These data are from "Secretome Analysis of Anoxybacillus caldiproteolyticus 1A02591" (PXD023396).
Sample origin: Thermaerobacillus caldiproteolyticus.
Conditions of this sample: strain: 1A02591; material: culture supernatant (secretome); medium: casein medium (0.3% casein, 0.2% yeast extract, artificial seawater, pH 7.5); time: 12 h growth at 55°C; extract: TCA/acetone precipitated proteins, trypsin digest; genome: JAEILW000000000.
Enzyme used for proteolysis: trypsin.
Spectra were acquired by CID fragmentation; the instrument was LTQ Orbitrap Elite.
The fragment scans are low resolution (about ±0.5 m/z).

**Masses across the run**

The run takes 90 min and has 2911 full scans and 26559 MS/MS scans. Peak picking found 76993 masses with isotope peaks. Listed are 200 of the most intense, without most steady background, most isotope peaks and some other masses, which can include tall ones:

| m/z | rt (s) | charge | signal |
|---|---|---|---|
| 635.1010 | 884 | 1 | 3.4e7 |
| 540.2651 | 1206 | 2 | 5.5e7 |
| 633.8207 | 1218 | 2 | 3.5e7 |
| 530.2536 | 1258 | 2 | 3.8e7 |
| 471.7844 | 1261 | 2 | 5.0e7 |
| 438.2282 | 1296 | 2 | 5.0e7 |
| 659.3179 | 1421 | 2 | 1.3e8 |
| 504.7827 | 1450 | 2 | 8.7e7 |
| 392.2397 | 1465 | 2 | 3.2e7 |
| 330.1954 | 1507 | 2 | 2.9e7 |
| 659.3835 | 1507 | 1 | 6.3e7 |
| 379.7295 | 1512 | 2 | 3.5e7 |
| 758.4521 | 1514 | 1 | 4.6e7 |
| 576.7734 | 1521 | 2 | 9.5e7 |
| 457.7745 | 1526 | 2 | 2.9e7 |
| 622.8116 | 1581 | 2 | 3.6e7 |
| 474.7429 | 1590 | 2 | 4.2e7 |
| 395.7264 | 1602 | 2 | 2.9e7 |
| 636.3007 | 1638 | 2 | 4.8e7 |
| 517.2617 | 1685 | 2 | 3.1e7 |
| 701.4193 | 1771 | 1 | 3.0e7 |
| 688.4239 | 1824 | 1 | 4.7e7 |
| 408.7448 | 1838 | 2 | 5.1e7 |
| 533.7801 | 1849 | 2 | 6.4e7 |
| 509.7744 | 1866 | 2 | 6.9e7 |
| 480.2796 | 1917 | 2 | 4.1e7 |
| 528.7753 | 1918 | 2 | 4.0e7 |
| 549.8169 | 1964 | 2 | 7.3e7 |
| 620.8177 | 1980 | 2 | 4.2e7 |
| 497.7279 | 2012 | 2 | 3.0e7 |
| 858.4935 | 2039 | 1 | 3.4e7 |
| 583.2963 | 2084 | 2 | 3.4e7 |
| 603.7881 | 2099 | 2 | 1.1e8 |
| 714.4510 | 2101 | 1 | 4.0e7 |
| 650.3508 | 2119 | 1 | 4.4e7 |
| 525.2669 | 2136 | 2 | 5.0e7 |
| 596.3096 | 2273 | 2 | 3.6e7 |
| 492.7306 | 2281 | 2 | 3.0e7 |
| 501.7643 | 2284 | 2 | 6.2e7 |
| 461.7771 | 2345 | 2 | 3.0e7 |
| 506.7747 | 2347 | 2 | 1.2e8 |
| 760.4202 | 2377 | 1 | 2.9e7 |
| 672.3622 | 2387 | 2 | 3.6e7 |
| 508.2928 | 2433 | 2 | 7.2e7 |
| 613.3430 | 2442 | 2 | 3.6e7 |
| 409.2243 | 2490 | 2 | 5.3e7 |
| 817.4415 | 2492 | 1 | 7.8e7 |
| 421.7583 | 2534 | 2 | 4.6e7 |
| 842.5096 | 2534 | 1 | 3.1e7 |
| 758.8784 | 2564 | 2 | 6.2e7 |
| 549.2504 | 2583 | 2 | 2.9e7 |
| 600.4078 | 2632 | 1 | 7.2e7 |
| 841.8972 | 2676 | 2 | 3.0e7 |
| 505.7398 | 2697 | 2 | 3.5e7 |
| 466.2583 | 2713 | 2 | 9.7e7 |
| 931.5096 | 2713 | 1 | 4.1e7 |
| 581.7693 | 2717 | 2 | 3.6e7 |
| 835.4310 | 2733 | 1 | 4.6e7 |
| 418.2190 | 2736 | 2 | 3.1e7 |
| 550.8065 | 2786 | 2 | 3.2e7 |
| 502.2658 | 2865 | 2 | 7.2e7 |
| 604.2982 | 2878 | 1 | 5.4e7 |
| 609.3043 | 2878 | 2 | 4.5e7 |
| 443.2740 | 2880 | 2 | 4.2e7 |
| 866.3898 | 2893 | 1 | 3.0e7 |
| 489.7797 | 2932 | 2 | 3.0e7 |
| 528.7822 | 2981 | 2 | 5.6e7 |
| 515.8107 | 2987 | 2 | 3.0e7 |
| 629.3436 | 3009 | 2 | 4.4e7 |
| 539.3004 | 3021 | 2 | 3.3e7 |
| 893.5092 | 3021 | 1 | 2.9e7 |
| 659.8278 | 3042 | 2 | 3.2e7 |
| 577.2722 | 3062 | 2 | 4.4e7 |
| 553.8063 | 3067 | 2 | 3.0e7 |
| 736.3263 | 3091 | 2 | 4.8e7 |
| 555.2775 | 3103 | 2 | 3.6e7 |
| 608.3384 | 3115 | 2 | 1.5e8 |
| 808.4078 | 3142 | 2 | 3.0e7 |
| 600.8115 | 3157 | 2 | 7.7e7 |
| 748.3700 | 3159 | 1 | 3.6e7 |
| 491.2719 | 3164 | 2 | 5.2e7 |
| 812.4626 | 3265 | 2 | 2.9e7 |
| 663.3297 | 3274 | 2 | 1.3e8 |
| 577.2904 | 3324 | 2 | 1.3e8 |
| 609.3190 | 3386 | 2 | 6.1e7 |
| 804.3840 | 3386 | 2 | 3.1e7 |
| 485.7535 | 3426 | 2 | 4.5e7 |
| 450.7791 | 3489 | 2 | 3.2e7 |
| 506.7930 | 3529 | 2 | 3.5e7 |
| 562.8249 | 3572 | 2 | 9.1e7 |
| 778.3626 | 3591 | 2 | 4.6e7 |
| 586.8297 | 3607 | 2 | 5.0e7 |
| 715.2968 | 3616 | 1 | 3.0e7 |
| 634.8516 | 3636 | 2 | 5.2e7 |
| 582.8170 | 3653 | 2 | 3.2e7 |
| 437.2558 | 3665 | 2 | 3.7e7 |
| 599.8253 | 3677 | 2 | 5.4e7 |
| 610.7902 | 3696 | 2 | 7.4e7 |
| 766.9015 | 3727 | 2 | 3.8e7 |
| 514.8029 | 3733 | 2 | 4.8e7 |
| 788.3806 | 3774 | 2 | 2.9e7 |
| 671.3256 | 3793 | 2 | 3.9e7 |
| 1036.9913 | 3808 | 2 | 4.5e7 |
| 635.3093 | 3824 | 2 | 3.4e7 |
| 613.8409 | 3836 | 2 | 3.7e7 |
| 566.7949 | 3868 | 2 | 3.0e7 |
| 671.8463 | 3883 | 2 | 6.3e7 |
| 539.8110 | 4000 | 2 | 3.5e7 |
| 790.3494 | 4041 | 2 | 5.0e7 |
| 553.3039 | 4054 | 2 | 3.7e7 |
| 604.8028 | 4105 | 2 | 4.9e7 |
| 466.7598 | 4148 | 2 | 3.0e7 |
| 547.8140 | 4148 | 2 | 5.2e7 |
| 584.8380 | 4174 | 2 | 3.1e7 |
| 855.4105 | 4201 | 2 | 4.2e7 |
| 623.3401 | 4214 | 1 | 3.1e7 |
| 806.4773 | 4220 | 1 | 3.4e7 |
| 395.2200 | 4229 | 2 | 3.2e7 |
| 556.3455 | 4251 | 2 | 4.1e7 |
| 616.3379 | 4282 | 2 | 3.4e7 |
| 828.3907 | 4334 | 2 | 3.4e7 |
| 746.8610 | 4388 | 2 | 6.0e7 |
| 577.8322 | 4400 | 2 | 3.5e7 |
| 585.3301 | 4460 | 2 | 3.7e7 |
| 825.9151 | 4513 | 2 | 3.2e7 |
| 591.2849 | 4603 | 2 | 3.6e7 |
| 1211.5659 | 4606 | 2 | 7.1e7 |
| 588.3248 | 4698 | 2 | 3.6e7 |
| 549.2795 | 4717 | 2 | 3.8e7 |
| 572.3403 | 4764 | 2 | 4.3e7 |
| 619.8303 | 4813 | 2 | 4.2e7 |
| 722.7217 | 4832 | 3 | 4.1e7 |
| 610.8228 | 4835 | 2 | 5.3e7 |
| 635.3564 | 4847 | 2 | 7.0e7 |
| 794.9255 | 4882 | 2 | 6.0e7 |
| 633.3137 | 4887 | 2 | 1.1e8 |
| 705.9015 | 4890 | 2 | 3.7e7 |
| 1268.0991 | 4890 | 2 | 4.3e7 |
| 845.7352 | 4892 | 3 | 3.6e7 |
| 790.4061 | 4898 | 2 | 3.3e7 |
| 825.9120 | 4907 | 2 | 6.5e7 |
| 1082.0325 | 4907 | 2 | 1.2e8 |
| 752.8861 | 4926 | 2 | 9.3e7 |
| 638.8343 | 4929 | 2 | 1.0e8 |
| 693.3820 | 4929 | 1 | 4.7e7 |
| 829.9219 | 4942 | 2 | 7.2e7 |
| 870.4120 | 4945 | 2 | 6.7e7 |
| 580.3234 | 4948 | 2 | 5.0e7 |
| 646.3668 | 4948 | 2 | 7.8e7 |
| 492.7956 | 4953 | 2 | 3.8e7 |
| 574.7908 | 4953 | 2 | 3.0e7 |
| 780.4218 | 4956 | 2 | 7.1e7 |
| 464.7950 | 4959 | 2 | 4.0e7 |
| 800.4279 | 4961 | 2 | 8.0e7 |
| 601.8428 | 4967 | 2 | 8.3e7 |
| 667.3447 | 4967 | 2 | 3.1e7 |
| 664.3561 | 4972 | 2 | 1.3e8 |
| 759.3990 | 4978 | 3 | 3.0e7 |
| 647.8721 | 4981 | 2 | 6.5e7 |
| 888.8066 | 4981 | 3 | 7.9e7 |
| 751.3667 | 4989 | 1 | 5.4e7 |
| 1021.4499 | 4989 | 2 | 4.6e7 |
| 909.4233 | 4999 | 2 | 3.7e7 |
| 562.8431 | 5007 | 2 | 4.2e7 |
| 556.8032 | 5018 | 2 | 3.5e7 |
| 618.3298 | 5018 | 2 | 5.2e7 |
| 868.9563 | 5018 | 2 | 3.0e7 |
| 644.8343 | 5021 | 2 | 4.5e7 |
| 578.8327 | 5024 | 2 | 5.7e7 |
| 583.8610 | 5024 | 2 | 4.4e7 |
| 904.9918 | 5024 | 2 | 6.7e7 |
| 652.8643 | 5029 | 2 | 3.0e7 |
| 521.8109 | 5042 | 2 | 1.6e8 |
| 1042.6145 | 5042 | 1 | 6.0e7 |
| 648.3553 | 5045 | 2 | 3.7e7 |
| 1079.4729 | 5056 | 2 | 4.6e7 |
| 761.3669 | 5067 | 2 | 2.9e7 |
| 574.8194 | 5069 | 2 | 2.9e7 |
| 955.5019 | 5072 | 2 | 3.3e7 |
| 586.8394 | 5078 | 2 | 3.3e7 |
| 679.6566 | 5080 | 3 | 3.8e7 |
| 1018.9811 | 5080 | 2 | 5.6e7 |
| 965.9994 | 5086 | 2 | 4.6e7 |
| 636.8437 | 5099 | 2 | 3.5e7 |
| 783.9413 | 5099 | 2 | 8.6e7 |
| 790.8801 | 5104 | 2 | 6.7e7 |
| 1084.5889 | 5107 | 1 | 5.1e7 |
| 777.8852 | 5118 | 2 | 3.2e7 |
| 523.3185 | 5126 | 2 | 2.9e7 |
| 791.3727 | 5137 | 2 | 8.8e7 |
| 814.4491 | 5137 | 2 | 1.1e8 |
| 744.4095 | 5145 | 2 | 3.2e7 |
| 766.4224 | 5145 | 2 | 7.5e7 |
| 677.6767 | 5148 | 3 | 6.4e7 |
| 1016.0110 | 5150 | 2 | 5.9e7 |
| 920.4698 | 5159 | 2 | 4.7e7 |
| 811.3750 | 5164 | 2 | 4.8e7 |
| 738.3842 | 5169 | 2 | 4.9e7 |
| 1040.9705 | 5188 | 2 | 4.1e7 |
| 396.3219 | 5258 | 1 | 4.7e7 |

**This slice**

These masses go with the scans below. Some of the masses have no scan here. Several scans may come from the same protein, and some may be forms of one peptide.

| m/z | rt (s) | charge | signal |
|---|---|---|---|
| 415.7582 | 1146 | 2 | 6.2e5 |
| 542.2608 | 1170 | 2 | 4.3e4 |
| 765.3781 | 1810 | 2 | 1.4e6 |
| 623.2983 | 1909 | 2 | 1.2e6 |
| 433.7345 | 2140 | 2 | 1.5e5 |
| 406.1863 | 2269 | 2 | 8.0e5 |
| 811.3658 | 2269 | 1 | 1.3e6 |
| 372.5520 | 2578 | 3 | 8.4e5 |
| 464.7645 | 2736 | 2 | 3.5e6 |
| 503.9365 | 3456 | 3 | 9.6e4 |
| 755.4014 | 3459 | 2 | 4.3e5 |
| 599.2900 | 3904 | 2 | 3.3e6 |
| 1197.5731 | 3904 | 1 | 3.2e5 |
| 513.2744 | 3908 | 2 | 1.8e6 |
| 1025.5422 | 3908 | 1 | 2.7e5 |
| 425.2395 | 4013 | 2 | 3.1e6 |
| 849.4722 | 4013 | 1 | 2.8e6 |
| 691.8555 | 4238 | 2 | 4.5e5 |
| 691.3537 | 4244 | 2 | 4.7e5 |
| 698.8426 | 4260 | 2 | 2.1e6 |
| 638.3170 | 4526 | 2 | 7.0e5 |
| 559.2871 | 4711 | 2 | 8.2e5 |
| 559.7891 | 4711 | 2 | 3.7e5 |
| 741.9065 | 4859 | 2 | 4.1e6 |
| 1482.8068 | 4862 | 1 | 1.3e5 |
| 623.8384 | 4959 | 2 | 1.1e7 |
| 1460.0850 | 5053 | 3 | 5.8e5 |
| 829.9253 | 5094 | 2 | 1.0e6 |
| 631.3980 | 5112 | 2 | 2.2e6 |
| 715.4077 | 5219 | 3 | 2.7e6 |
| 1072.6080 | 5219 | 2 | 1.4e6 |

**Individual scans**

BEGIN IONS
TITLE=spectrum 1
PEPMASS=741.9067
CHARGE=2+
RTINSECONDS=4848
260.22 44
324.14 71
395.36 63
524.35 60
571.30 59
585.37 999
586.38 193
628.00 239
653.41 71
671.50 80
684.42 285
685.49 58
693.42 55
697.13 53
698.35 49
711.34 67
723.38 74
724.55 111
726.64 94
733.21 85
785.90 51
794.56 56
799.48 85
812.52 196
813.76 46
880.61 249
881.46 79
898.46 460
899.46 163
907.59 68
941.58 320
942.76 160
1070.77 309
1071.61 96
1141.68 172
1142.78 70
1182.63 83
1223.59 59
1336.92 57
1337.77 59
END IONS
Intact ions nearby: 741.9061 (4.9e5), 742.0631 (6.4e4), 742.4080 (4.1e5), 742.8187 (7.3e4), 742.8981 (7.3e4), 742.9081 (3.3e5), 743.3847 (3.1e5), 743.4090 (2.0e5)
What it could be:
1. EVLAEEQVPEVLK (0.99)
Fragment matches: 260.22 is y2; 324.14 is b3-H2O; 395.36 is b4-H2O; 524.35 is b5-H2O; 571.30 is y10(2+); 585.37 is y5; 586.38 is y5+i; 628.00 is y11(2+); 653.41 is b6-H2O; 671.50 is b6; 684.42 is y6; 685.49 is y6+i; 733.21 is prec-H2O(2+); 794.56 is y7-H2O; 799.48 is b7; 812.52 is y7; 880.61 is b8-H2O; 898.46 is b8; 899.46 is b8+i; 941.58 is y8; 942.76 is y8+i; 1070.77 is y9; 1071.61 is y9+i; 1141.68 is y10; 1142.78 is y10+i; 1223.59 is b11

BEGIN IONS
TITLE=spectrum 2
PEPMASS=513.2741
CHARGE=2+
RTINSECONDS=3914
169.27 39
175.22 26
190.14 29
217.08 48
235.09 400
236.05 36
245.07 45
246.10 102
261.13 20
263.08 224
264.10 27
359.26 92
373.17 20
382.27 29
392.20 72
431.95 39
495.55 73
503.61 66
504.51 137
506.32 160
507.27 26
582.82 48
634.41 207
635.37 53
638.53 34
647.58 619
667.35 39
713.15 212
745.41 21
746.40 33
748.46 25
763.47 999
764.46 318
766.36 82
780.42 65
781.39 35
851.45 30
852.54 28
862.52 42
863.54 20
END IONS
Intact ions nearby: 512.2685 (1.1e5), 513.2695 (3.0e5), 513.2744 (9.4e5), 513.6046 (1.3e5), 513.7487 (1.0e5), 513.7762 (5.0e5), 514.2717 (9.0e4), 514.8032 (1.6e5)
What it could be:
1. YVEQFLAR (0.99)
Fragment matches: 175.22 is y1; 235.09 is a2; 245.07 is b2-H2O; 246.10 is y2; 263.08 is b2; 359.26 is y3; 382.27 is y6(2+); 392.20 is b3; 431.95 is y7(2+); 504.51 is prec-H2O(2+); 506.32 is y4; 507.27 is y4+i; 634.41 is y5; 635.37 is y5+i; 667.35 is b5; 745.41 is y6-H2O; 746.40 is y6-NH3; 763.47 is y6; 764.46 is y6+i; 780.42 is b6; 781.39 is b6+i; 851.45 is b7; 862.52 is y7; 863.54 is y7+i

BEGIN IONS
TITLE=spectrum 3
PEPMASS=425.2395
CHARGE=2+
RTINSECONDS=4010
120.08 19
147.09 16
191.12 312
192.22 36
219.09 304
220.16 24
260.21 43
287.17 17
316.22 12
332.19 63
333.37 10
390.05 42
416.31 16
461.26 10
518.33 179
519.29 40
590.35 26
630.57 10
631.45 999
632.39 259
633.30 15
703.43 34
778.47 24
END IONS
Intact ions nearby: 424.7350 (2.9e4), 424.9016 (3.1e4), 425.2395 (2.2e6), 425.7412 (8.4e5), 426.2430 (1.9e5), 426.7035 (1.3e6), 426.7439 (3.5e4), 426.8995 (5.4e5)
What it could be:
1. AFLEEIK (0.99)
Fragment matches: 120.08 is immonium F; 147.09 is y1; 191.12 is a2; 219.09 is b2; 260.21 is y2; 332.19 is b3; 390.05 is y6(2+); 461.26 is b4; 518.33 is y4; 519.29 is y4+i; 590.35 is b5; 631.45 is y5; 632.39 is y5+i; 703.43 is b6; 778.47 is y6

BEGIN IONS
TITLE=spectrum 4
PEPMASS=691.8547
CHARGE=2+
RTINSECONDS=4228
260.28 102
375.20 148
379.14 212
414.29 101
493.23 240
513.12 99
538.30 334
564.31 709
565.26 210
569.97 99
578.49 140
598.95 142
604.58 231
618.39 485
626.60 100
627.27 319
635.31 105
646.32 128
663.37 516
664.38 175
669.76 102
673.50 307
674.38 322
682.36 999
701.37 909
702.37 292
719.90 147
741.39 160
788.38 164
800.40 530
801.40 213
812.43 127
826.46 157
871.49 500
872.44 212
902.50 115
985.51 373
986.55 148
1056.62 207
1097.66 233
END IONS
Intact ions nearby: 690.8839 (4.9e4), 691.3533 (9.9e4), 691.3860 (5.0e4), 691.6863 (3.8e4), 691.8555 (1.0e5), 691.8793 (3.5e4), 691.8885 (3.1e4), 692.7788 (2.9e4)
What it could be:
1. EPVANAVYYDIK as its M+1 isotope (0.99)
Fragment matches: 260.28 is y2; 375.20 is y3; 379.14 is b4-H2O; 493.23 is b5-H2O; 538.30 is y4; 564.31 is b6-H2O; 578.49 is y10(2+); 627.27 is y11(2+); 663.37 is b7-H2O; 682.36 is prec-H2O(2+); 701.37 is y5; 702.37 is y5+i; 800.40 is y6; 801.40 is y6+i; 826.46 is b8-H2O; 871.49 is y7; 872.44 is y7+i; 985.51 is y8; 986.55 is y8+i; 1056.62 is y9

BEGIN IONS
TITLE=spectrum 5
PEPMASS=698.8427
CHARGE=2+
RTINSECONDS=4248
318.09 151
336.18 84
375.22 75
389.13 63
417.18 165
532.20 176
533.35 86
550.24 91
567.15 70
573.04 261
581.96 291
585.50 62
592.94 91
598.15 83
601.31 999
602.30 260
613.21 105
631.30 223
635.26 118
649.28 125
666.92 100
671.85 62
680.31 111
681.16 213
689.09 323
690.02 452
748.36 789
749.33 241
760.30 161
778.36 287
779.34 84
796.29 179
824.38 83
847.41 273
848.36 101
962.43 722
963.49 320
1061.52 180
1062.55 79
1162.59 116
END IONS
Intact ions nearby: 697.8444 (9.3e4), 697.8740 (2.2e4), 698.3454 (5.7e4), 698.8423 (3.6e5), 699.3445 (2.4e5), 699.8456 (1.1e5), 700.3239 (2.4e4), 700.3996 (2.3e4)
What it could be:
1. SFTVDVM[Oxidation]PETVR (0.99)
Fragment matches: 318.09 is b3-H2O; 336.18 is b3; 375.22 is y3; 417.18 is b4-H2O; 532.20 is b5-H2O; 550.24 is b5; 581.96 is y10(2+); 601.31 is y5; 602.30 is y5+i; 631.30 is b6-H2O; 649.28 is b6; 690.02 is prec-H2O(2+); 748.36 is y6; 749.33 is y6+i; 778.36 is b7-H2O; 779.34 is b7-H2O+i; 796.29 is b7; 847.41 is y7; 848.36 is y7+i; 962.43 is y8; 963.49 is y8+i; 1061.52 is y9; 1062.55 is y9+i; 1162.59 is y10

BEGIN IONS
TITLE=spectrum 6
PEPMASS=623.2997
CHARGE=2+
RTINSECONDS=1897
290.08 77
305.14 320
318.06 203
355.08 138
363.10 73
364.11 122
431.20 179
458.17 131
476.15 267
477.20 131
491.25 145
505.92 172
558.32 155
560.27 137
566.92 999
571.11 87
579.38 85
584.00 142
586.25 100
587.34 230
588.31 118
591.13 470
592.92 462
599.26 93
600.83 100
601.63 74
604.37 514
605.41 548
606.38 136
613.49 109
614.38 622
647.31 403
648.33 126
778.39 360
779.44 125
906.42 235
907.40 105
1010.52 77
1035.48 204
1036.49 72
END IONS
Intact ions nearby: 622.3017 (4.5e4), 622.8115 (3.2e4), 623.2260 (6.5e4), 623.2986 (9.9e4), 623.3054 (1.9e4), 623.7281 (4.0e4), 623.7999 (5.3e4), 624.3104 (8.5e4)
What it could be:
1. LPEQMSEQQR (0.99)
Fragment matches: 431.20 is y3; 560.27 is y4; 566.92 is y9(2+); 599.26 is b5; 614.38 is prec-H2O(2+); 647.31 is y5; 648.33 is y5+i; 778.39 is y6; 779.44 is y6+i; 906.42 is y7; 907.40 is y7+i; 1035.48 is y8; 1036.49 is y8+i

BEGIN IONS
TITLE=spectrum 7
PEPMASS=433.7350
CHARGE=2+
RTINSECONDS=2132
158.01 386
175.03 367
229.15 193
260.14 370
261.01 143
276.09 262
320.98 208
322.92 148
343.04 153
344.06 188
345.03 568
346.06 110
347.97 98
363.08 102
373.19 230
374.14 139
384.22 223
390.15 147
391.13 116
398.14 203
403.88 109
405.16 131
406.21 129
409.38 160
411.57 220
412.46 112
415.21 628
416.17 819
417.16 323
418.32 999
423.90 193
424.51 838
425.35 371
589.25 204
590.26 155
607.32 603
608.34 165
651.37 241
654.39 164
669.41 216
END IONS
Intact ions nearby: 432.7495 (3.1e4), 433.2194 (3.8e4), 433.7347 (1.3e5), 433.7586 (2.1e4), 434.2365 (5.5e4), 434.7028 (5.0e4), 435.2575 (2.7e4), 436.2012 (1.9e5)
What it could be: no confident match

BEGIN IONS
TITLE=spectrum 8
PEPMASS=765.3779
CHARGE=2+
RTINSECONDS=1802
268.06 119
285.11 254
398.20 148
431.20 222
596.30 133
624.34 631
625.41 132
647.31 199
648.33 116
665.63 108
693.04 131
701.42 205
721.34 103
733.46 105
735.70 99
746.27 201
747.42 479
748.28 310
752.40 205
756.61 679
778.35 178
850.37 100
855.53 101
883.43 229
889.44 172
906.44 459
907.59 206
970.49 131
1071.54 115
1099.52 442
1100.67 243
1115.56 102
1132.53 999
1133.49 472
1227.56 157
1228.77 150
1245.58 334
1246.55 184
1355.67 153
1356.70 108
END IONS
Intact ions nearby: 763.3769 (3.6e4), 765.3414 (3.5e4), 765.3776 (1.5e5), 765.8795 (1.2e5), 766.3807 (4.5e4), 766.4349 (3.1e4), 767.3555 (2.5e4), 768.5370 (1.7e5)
Compared with scan 6, the neutral mass is about 284.16 Da heavier. Recurring here: that scan's y3, y5, y6 and y7. Shifted by that mass: that scan's b5 to 883.43 (b8 here).
What it could be:
1. AGRLPEQMSEQQR (0.99)
Fragment matches: 268.06 is b3-NH3; 285.11 is b3; 398.20 is b4; 431.20 is y3; 596.30 is a6; 624.34 is b6; 625.41 is b6+i; 647.31 is y5; 701.42 is y11(2+); 752.40 is b7; 756.61 is prec-H2O(2+); 778.35 is y6; 883.43 is b8; 889.44 is y7-NH3; 906.44 is y7; 907.59 is y7+i; 970.49 is b9; 1071.54 is a10; 1099.52 is b10; 1100.67 is b10+i; 1115.56 is y9-NH3; 1132.53 is y9; 1133.49 is y9+i; 1227.56 is b11; 1245.58 is y10; 1246.55 is y10+i; 1355.67 is b12; 1356.70 is b12+i

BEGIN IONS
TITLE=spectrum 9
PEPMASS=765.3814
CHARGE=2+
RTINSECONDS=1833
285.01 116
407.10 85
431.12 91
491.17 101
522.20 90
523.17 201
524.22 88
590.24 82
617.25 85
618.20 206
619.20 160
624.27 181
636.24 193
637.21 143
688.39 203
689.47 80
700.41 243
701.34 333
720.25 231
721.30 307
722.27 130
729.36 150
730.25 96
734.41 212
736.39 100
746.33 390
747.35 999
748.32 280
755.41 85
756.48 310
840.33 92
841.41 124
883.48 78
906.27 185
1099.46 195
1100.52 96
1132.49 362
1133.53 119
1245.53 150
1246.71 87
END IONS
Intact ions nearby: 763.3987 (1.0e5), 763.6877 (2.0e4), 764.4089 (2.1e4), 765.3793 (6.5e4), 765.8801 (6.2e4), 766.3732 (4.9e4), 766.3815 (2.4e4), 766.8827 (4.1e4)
Same precursor as scan 8. Shared peaks include that scan's b6, b8, b10, y3, y7, y9, y10 and y11(2+).
What it could be:
1. AGRLPEQMSEQQR (0.99)
Fragment matches: 285.01 is b3; 431.12 is y3; 624.27 is b6; 701.34 is y11(2+); 734.41 is b7-H2O; 756.48 is prec-H2O(2+); 883.48 is b8; 906.27 is y7; 1099.46 is b10; 1100.52 is b10+i; 1132.49 is y9; 1133.53 is y9+i; 1245.53 is y10; 1246.71 is y10+i

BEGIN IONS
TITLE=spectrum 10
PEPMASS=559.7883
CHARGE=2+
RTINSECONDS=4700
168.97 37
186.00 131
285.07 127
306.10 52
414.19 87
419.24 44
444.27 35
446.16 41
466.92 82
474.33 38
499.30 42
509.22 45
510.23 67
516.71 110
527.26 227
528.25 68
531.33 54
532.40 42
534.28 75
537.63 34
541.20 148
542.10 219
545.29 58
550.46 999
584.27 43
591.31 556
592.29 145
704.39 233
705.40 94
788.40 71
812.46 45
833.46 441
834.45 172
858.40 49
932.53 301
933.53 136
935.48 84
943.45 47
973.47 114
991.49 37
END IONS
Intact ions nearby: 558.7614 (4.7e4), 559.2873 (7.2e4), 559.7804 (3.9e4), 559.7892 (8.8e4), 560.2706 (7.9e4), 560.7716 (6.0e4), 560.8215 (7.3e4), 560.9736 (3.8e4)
What it could be:
1. GQVELGDLMR as its M+1 isotope (0.99)
Fragment matches: 168.97 is b2-NH3; 186.00 is b2; 285.07 is b3; 306.10 is y2; 414.19 is b4; 419.24 is y3; 466.92 is y8(2+); 499.30 is a5; 509.22 is b5-H2O; 510.23 is b5-NH3; 527.26 is b5; 528.25 is b5+i; 534.28 is y4; 550.46 is prec-H2O(2+); 584.27 is b6; 591.31 is y5; 592.29 is y5+i; 704.39 is y6; 705.40 is y6+i; 812.46 is b8; 833.46 is y7; 834.45 is y7+i; 932.53 is y8; 933.53 is y8+i; 943.45 is b9

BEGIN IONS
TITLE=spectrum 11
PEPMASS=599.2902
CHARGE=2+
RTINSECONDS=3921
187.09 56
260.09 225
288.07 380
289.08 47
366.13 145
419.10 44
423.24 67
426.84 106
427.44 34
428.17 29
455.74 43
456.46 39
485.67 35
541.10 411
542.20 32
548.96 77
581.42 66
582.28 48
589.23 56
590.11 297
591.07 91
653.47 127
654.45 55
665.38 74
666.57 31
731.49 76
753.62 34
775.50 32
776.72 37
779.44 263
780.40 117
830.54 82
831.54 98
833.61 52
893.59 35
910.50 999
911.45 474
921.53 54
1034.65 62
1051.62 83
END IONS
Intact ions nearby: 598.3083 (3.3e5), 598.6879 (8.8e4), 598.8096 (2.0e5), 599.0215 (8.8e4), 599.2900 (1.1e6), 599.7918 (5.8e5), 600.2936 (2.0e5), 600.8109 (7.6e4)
What it could be:
1. TWMNNQYIK (0.99)
Fragment matches: 260.09 is a2 or y2; 288.07 is b2; 419.10 is b3; 423.24 is y3; 455.74 is y7(2+); 548.96 is y8(2+); 590.11 is prec-H2O(2+); 665.38 is y5; 666.57 is y5+i; 779.44 is y6; 780.40 is y6+i; 910.50 is y7; 911.45 is y7+i; 1051.62 is b8

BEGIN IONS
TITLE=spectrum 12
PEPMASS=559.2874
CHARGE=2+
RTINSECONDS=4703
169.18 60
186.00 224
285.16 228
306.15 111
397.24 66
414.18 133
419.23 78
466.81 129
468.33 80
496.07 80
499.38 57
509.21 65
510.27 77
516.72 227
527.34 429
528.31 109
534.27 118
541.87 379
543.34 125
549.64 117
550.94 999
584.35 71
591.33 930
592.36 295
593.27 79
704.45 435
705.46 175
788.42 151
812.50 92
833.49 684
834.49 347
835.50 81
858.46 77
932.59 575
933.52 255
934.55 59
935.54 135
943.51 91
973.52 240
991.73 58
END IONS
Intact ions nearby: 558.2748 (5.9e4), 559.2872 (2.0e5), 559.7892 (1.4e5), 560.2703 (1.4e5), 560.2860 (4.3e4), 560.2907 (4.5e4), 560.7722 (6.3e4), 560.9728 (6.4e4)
What it could be:
1. GQVELGDLMR (0.99)
Fragment matches: 169.18 is b2-NH3; 186.00 is b2; 285.16 is b3; 306.15 is y2; 397.24 is b4-NH3; 414.18 is b4; 419.23 is y3; 466.81 is y8(2+); 499.38 is a5; 509.21 is b5-H2O; 510.27 is b5-NH3; 527.34 is b5; 528.31 is b5+i; 534.27 is y4; 584.35 is b6; 591.33 is y5; 592.36 is y5+i; 704.45 is y6; 705.46 is y6+i; 812.50 is b8; 833.49 is y7; 834.49 is y7+i; 932.59 is y8; 933.52 is y8+i; 943.51 is b9

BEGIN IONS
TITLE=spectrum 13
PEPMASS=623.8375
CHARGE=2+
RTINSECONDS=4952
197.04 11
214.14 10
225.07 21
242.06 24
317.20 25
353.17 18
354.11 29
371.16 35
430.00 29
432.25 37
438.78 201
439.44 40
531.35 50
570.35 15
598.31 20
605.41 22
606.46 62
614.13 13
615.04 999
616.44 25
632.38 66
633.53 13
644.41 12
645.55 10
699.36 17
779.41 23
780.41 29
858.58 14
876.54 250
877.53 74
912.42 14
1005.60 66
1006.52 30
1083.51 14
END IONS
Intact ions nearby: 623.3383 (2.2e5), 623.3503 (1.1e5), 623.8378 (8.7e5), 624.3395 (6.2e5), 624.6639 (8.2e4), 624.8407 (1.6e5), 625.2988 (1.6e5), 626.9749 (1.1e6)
What it could be:
1. QLEPFTVDGIK (0.99)
Fragment matches: 214.14 is a2; 225.07 is b2-NH3; 242.06 is b2; 317.20 is y3; 353.17 is b3-H2O; 354.11 is b3-NH3; 371.16 is b3; 432.25 is y4; 438.78 is y8(2+); 531.35 is y5; 598.31 is b5-NH3; 615.04 is prec-H2O(2+); 632.38 is y6; 633.53 is y6+i; 699.36 is b6-NH3; 779.41 is y7; 876.54 is y8; 877.53 is y8+i; 912.42 is b8-H2O; 1005.60 is y9; 1006.52 is y9+i; 1083.51 is b10-NH3

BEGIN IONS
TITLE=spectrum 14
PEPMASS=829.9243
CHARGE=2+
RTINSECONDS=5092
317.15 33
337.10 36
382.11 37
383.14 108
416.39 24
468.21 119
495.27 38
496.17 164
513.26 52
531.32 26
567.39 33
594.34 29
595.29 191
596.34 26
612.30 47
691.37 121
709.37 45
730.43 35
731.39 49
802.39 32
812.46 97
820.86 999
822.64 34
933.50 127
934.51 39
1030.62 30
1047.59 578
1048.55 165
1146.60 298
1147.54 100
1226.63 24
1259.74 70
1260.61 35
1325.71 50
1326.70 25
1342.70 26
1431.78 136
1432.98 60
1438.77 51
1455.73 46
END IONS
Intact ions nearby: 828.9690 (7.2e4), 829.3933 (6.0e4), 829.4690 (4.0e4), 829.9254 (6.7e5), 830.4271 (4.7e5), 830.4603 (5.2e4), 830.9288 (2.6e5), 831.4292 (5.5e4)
What it could be:
1. QVGDIVNIEC[Carbamidomethyl]DVIGK (0.99)
Fragment matches: 317.15 is y3; 382.11 is b4-H2O; 383.14 is b4-NH3; 416.39 is y4; 495.27 is b5-H2O; 496.17 is b5-NH3; 513.26 is b5; 531.32 is y5; 594.34 is b6-H2O; 595.29 is b6-NH3; 596.34 is b6-NH3+i; 612.30 is b6; 691.37 is y6; 709.37 is b7-NH3; 802.39 is y7-H2O; 820.86 is prec-H2O(2+); 933.50 is y8; 934.51 is y8+i; 1030.62 is y9-NH3; 1047.59 is y9; 1048.55 is y9+i; 1146.60 is y10; 1147.54 is y10+i; 1226.63 is b11-NH3; 1259.74 is y11; 1260.61 is y11+i; 1325.71 is b12-NH3; 1326.70 is b12-NH3+i; 1342.70 is b12; 1431.78 is y13; 1438.77 is b13-NH3; 1455.73 is b13

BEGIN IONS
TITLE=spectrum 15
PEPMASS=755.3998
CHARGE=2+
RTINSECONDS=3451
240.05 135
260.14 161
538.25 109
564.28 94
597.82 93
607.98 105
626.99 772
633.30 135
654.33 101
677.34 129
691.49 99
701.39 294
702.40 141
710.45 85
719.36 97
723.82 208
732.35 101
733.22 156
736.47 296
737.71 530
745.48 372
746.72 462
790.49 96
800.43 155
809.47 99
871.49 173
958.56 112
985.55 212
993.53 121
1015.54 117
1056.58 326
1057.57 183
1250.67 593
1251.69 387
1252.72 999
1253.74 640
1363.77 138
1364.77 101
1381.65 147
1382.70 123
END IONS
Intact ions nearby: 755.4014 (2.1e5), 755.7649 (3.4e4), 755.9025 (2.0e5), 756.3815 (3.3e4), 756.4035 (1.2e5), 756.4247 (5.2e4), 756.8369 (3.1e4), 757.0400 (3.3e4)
What it could be:
1. KEPVANAVYYDIK (0.99)
Fragment matches: 240.05 is b2-H2O; 260.14 is y2; 538.25 is y4; 626.99 is y11(2+); 691.49 is y12(2+); 701.39 is y5; 702.40 is y5+i; 710.45 is b7; 746.72 is prec-H2O(2+); 800.43 is y6; 809.47 is b8; 871.49 is y7; 985.55 is y8; 1056.58 is y9; 1057.57 is y9+i; 1250.67 is b11; 1251.69 is b11+i; 1252.72 is y11; 1253.74 is y11+i; 1363.77 is b12; 1364.77 is b12+i; 1381.65 is y12; 1382.70 is y12+i

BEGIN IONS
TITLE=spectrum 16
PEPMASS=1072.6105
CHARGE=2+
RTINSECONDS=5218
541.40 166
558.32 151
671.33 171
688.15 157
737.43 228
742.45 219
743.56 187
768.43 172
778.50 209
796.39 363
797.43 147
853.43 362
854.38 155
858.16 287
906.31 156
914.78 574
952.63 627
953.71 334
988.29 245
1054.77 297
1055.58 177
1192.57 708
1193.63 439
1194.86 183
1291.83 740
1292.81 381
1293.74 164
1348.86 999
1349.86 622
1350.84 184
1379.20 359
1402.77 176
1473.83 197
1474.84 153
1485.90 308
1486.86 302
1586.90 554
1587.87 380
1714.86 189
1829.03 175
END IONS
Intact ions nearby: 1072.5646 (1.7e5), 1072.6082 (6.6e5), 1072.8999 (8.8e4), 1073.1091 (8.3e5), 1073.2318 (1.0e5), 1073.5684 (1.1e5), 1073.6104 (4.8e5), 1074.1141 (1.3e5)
What it could be:
1. VATTGQTHGPELPLAIQLLGK (0.99)
Fragment matches: 541.40 is y5-NH3 or b6-NH3; 558.32 is b6 or y5; 671.33 is y6; 737.43 is b15(2+); 742.45 is y7; 768.43 is a8; 778.50 is b8-H2O; 796.39 is b8; 797.43 is b8+i; 853.43 is b9; 854.38 is b9+i; 858.16 is y16(2+) or b17(2+); 914.78 is b18(2+); 952.63 is y9; 953.71 is y9+i; 1192.57 is b12; 1193.63 is b12+i; 1291.83 is y12; 1292.81 is y12+i; 1348.86 is y13; 1349.86 is y13+i; 1402.77 is b14; 1473.83 is b15; 1474.84 is b15+i; 1485.90 is y14; 1486.86 is y14+i; 1586.90 is y15; 1587.87 is y15+i; 1714.86 is b17 or y16

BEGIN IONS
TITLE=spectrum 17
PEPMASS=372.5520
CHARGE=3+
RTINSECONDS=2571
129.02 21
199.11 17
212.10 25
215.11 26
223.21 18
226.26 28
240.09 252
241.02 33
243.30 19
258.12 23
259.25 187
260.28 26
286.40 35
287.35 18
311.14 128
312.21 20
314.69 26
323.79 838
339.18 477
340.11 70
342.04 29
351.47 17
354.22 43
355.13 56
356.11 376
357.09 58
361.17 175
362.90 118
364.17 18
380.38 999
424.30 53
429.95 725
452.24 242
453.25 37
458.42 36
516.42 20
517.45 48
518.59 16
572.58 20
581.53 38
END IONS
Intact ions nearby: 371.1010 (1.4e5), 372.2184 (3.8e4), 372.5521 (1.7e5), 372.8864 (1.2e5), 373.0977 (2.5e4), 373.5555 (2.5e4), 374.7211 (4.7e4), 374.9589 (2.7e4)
What it could be: not identified

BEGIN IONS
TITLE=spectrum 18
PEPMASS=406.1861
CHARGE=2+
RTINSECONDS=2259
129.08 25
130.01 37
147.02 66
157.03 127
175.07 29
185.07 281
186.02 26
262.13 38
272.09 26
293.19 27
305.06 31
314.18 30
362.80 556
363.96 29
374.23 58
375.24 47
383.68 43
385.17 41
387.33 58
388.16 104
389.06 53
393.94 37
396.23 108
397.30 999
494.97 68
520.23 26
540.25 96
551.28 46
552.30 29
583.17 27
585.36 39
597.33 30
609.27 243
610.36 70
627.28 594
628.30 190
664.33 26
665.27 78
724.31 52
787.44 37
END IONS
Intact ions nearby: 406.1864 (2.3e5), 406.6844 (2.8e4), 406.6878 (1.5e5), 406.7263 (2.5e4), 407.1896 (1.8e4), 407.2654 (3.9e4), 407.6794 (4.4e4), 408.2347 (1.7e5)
What it could be:
1. SPSMFDK (0.99)
Fragment matches: 129.08 is y1-H2O; 130.01 is y1-NH3; 147.02 is y1; 157.03 is a2; 185.07 is b2; 262.13 is y2; 272.09 is b3; 314.18 is y5(2+); 362.80 is y6(2+); 385.17 is b4-H2O; 397.30 is prec-H2O(2+); 540.25 is y4; 609.27 is y5-H2O; 610.36 is y5-H2O+i; 627.28 is y5; 628.30 is y5+i; 665.27 is b6; 724.31 is y6

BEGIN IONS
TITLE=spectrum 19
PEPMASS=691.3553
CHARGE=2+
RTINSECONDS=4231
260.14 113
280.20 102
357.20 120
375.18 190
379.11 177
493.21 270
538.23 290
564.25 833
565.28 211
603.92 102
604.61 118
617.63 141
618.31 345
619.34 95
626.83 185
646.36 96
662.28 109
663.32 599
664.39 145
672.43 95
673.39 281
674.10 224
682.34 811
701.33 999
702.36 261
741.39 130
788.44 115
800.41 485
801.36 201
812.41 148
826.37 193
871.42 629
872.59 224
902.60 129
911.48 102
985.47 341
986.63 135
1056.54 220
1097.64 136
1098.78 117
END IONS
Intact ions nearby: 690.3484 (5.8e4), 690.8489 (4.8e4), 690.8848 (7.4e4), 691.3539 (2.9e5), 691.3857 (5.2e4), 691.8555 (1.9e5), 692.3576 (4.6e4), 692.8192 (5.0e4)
Against scan 15, the neutral mass is about 128.09 Da lighter. Shared peaks include scan 15's y2, y4, y5, y6, y7, y8, y9 and y11(2+).
What it could be:
1. EPVANAVYYDIK (0.99)
Fragment matches: 260.14 is y2; 357.20 is y3-H2O; 375.18 is y3; 379.11 is b4-H2O; 493.21 is b5-H2O; 538.23 is y4; 564.25 is b6-H2O; 626.83 is y11(2+); 663.32 is b7-H2O; 664.39 is b7-H2O+i; 682.34 is prec-H2O(2+); 701.33 is y5; 702.36 is y5+i; 800.41 is y6; 801.36 is y6+i; 826.37 is b8-H2O; 871.42 is y7; 872.59 is y7+i; 985.47 is y8; 986.63 is y8+i; 1056.54 is y9

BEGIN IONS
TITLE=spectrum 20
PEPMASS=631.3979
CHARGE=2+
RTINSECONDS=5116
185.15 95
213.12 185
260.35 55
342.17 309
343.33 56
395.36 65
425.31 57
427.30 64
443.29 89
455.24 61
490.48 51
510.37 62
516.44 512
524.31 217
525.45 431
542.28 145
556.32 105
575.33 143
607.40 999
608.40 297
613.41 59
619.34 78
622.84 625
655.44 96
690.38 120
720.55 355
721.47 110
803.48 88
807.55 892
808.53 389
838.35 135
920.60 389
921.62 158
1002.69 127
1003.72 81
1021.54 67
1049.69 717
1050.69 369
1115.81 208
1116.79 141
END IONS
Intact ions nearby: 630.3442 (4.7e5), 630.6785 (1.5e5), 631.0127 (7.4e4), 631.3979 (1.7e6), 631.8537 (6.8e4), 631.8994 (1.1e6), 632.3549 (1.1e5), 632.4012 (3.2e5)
What it could be:
1. LVELSLPHLIK (0.99)
Fragment matches: 185.15 is a2; 213.12 is b2; 260.35 is y2; 342.17 is b3; 395.36 is y7-H2O(2+); 427.30 is a4; 455.24 is b4; 510.37 is y4; 524.31 is b5-H2O; 525.45 is y9(2+); 542.28 is b5; 575.33 is y10(2+); 607.40 is y5; 608.40 is y5+i; 622.84 is prec-H2O(2+); 655.44 is b6; 720.55 is y6; 721.47 is y6+i; 807.55 is y7; 808.53 is y7+i; 920.60 is y8; 921.62 is y8+i; 1002.69 is b9; 1003.72 is b9+i; 1049.69 is y9; 1050.69 is y9+i; 1115.81 is b10; 1116.79 is b10+i

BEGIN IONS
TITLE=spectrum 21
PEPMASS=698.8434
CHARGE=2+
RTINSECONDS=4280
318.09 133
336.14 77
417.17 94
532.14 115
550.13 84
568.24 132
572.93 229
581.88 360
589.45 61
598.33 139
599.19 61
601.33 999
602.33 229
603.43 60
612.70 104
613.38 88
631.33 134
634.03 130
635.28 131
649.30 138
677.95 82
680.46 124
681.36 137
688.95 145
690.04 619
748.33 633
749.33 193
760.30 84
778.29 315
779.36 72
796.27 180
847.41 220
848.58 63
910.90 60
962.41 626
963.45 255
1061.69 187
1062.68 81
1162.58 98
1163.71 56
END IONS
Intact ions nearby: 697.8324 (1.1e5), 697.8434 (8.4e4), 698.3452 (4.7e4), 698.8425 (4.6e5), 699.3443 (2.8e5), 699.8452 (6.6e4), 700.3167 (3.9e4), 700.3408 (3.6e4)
The same precursor as scan 5. Shared peaks include that scan's b6, b7, y5, y6, y7, y8, y10 and y10(2+).
What it could be:
1. SFTVDVM[Oxidation]PETVR (0.99)
Fragment matches: 318.09 is b3-H2O; 336.14 is b3; 417.17 is b4-H2O; 532.14 is b5-H2O; 550.13 is b5; 572.93 is y10-H2O(2+); 581.88 is y10(2+); 601.33 is y5; 602.33 is y5+i; 631.33 is b6-H2O; 649.30 is b6; 690.04 is prec-H2O(2+); 748.33 is y6; 749.33 is y6+i; 778.29 is b7-H2O; 779.36 is b7-H2O+i; 796.27 is b7; 847.41 is y7; 848.58 is y7+i; 962.41 is y8; 963.45 is y8+i; 1162.58 is y10; 1163.71 is y10+i

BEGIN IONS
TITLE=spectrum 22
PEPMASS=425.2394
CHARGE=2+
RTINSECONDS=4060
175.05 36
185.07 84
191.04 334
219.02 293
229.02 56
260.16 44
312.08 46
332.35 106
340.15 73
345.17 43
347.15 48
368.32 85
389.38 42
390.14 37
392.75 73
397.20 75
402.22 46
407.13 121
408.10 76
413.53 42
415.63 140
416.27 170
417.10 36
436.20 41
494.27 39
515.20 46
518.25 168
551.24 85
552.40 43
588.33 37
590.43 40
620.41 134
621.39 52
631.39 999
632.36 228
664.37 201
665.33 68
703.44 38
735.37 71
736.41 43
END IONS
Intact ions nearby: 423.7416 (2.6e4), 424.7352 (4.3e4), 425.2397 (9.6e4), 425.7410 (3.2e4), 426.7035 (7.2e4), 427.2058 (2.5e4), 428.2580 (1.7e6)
Same precursor as scan 3. Recurring here: scan 3's b2, b3, b5, b6, y2, y4 and y5.
What it could be:
1. AFLEEIK (0.95)
Fragment matches: 191.04 is a2; 219.02 is b2; 260.16 is y2; 332.35 is b3; 389.38 is y3; 416.27 is prec-H2O(2+); 518.25 is y4; 590.43 is b5; 631.39 is y5; 632.36 is y5+i; 703.44 is b6

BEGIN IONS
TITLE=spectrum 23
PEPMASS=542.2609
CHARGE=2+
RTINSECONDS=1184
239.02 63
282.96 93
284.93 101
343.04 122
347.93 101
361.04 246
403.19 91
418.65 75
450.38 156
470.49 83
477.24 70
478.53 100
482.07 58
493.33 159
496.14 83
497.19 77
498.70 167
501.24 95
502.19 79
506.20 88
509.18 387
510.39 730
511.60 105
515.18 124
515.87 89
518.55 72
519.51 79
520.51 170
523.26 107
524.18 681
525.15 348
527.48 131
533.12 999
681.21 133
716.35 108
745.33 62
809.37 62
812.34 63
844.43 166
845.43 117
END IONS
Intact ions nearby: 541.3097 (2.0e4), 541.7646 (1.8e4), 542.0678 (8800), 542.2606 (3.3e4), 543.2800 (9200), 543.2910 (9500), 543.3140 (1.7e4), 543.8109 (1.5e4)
Relative to scan 18, this peptide measures about 272.15 Da heavier. Moved by the same mass, divided by the ion's charge: scan 18's y4 to 812.34 (y6 here), y5(2+) to 450.38 (y7(2+) here), y6(2+) to 498.70 (y8(2+) here).
What it could be:
1. SPSM[Oxidation]FDKQK (0.99)
Fragment matches: 403.19 is y3; 450.38 is y7(2+); 498.70 is y8(2+); 501.24 is y4-NH3; 533.12 is prec-H2O(2+); 681.21 is b6; 809.37 is b7; 812.34 is y6

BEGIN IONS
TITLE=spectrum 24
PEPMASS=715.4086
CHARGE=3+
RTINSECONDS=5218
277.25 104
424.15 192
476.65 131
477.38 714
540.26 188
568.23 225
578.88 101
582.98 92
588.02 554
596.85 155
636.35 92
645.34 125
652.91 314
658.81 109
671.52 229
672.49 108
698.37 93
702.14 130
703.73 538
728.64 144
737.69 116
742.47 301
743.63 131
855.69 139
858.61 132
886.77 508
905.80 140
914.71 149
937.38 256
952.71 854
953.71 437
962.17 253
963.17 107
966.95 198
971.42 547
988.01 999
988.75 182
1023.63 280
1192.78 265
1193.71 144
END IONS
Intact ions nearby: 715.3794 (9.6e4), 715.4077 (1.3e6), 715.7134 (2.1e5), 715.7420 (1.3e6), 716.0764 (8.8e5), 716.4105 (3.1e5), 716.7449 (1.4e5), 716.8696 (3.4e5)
Same neutral mass as scan 16, in a different charge state and at about the same time. The peaks in common include scan 16's b12, b15(2+), b18(2+), y6, y7 and y9.
What it could be:
1. VATTGQTHGPELPLAIQLLGK (0.99)
Fragment matches: 540.26 is b11(2+) or b6-H2O; 588.02 is b12-H2O(2+); 596.85 is b12(2+); 636.35 is b13-H2O(2+); 645.34 is b13(2+); 658.81 is y19(3+); 671.52 is y6; 672.49 is y6+i; 702.14 is b14(2+); 728.64 is b15-H2O(2+); 737.69 is b15(2+); 742.47 is y7; 855.69 is y8; 886.77 is y17(2+); 905.80 is b18-H2O(2+); 914.71 is b18(2+); 937.38 is y18(2+); 952.71 is y9; 953.71 is y9+i; 962.17 is b19-H2O(2+); 971.42 is b19(2+); 988.01 is y19(2+); 1192.78 is b12; 1193.71 is b12+i

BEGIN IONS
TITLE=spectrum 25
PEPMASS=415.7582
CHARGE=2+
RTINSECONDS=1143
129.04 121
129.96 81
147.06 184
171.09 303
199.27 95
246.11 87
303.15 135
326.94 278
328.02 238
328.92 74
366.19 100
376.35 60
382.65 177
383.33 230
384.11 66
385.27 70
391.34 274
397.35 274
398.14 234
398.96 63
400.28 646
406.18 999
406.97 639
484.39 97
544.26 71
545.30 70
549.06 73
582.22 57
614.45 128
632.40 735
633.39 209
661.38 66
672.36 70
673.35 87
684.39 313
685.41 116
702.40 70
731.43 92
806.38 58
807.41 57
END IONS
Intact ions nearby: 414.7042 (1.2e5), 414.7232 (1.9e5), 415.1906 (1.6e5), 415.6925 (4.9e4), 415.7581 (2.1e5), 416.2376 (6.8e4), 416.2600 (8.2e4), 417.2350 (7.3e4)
What it could be:
1. VVSRLEK (0.80)
Fragment matches: 129.04 is y1-H2O; 147.06 is y1; 171.09 is a2; 199.27 is b2; 366.19 is y6(2+); 614.45 is y5-H2O; 632.40 is y5; 633.39 is y5+i; 684.39 is b6; 685.41 is b6+i; 731.43 is y6

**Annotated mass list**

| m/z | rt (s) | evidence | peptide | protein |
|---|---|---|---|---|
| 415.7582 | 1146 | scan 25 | VVSRLEK (uncertain) | gltX, if the peptide is right |
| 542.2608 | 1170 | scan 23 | SPSM[Oxidation]FDKQK | gltX |
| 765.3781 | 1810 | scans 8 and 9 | AGRLPEQMSEQQR | gltX |
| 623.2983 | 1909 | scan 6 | LPEQMSEQQR | gltX |
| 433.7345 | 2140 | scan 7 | not assigned | - |
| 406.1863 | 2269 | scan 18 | SPSMFDK | gltX |
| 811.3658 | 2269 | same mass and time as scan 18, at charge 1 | SPSMFDK | gltX |
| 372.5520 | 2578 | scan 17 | not assigned | - |
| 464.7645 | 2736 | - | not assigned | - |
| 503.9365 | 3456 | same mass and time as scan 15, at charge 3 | KEPVANAVYYDIK | Riboflavin synthase (A0A7V9Z3G5) |
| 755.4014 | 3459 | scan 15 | KEPVANAVYYDIK | Riboflavin synthase (A0A7V9Z3G5) |
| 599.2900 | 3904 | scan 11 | TWMNNQYIK | gltX |
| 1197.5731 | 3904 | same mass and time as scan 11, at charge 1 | TWMNNQYIK | gltX |
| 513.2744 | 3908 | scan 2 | YVEQFLAR | Riboflavin synthase (A0A7V9Z3G5) |
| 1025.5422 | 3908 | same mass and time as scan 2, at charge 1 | YVEQFLAR | Riboflavin synthase (A0A7V9Z3G5) |
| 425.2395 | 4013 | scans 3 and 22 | AFLEEIK | gltX |
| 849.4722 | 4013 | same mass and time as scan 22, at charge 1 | AFLEEIK | gltX |
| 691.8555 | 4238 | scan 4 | EPVANAVYYDIK as its M+1 isotope | Riboflavin synthase (A0A7V9Z3G5) |
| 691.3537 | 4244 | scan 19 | EPVANAVYYDIK | Riboflavin synthase (A0A7V9Z3G5) |
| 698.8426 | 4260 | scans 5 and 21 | SFTVDVM[Oxidation]PETVR | Riboflavin synthase (A0A7V9Z3G5) |
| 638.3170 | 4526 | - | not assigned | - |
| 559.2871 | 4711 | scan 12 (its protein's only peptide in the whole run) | GQVELGDLMR | hutP (rests on one peptide) |
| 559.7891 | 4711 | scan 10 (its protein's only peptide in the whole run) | GQVELGDLMR as its M+1 isotope | hutP (rests on one peptide) |
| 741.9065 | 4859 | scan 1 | EVLAEEQVPEVLK | gltX |
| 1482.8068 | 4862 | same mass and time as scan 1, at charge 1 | EVLAEEQVPEVLK | gltX |
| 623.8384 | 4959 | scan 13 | QLEPFTVDGIK | gltX |
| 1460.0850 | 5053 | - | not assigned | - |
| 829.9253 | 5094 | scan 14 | QVGDIVNIEC[Carbamidomethyl]DVIGK | Riboflavin synthase (A0A7V9Z3G5) |
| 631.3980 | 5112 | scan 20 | LVELSLPHLIK | gltX |
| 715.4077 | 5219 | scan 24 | VATTGQTHGPELPLAIQLLGK | gltX |
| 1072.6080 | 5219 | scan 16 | VATTGQTHGPELPLAIQLLGK | gltX |

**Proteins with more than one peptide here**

- Scans 1, 3, 6, 8, 9, 11, 13, 16, 18, 20, 22, 23 and 24: 10 peptides of Glutamate--tRNA ligase (gltX, A0A7V9Z9Y7, Thermaerobacillus caldiproteolyticus). These scans cover residues 313-321, 323-331, 338-361, 401-431 and 454-474 of its 486 residues. Scan 25 may belong here too.
- Scans 2, 4, 5, 14, 15, 19 and 21: 5 peptides of Riboflavin synthase (HNR31_000057, A0A7V9Z3G5, Thermaerobacillus caldiproteolyticus). These scans cover residues 57-68, 111-123 and 173-195 of its 215 residues.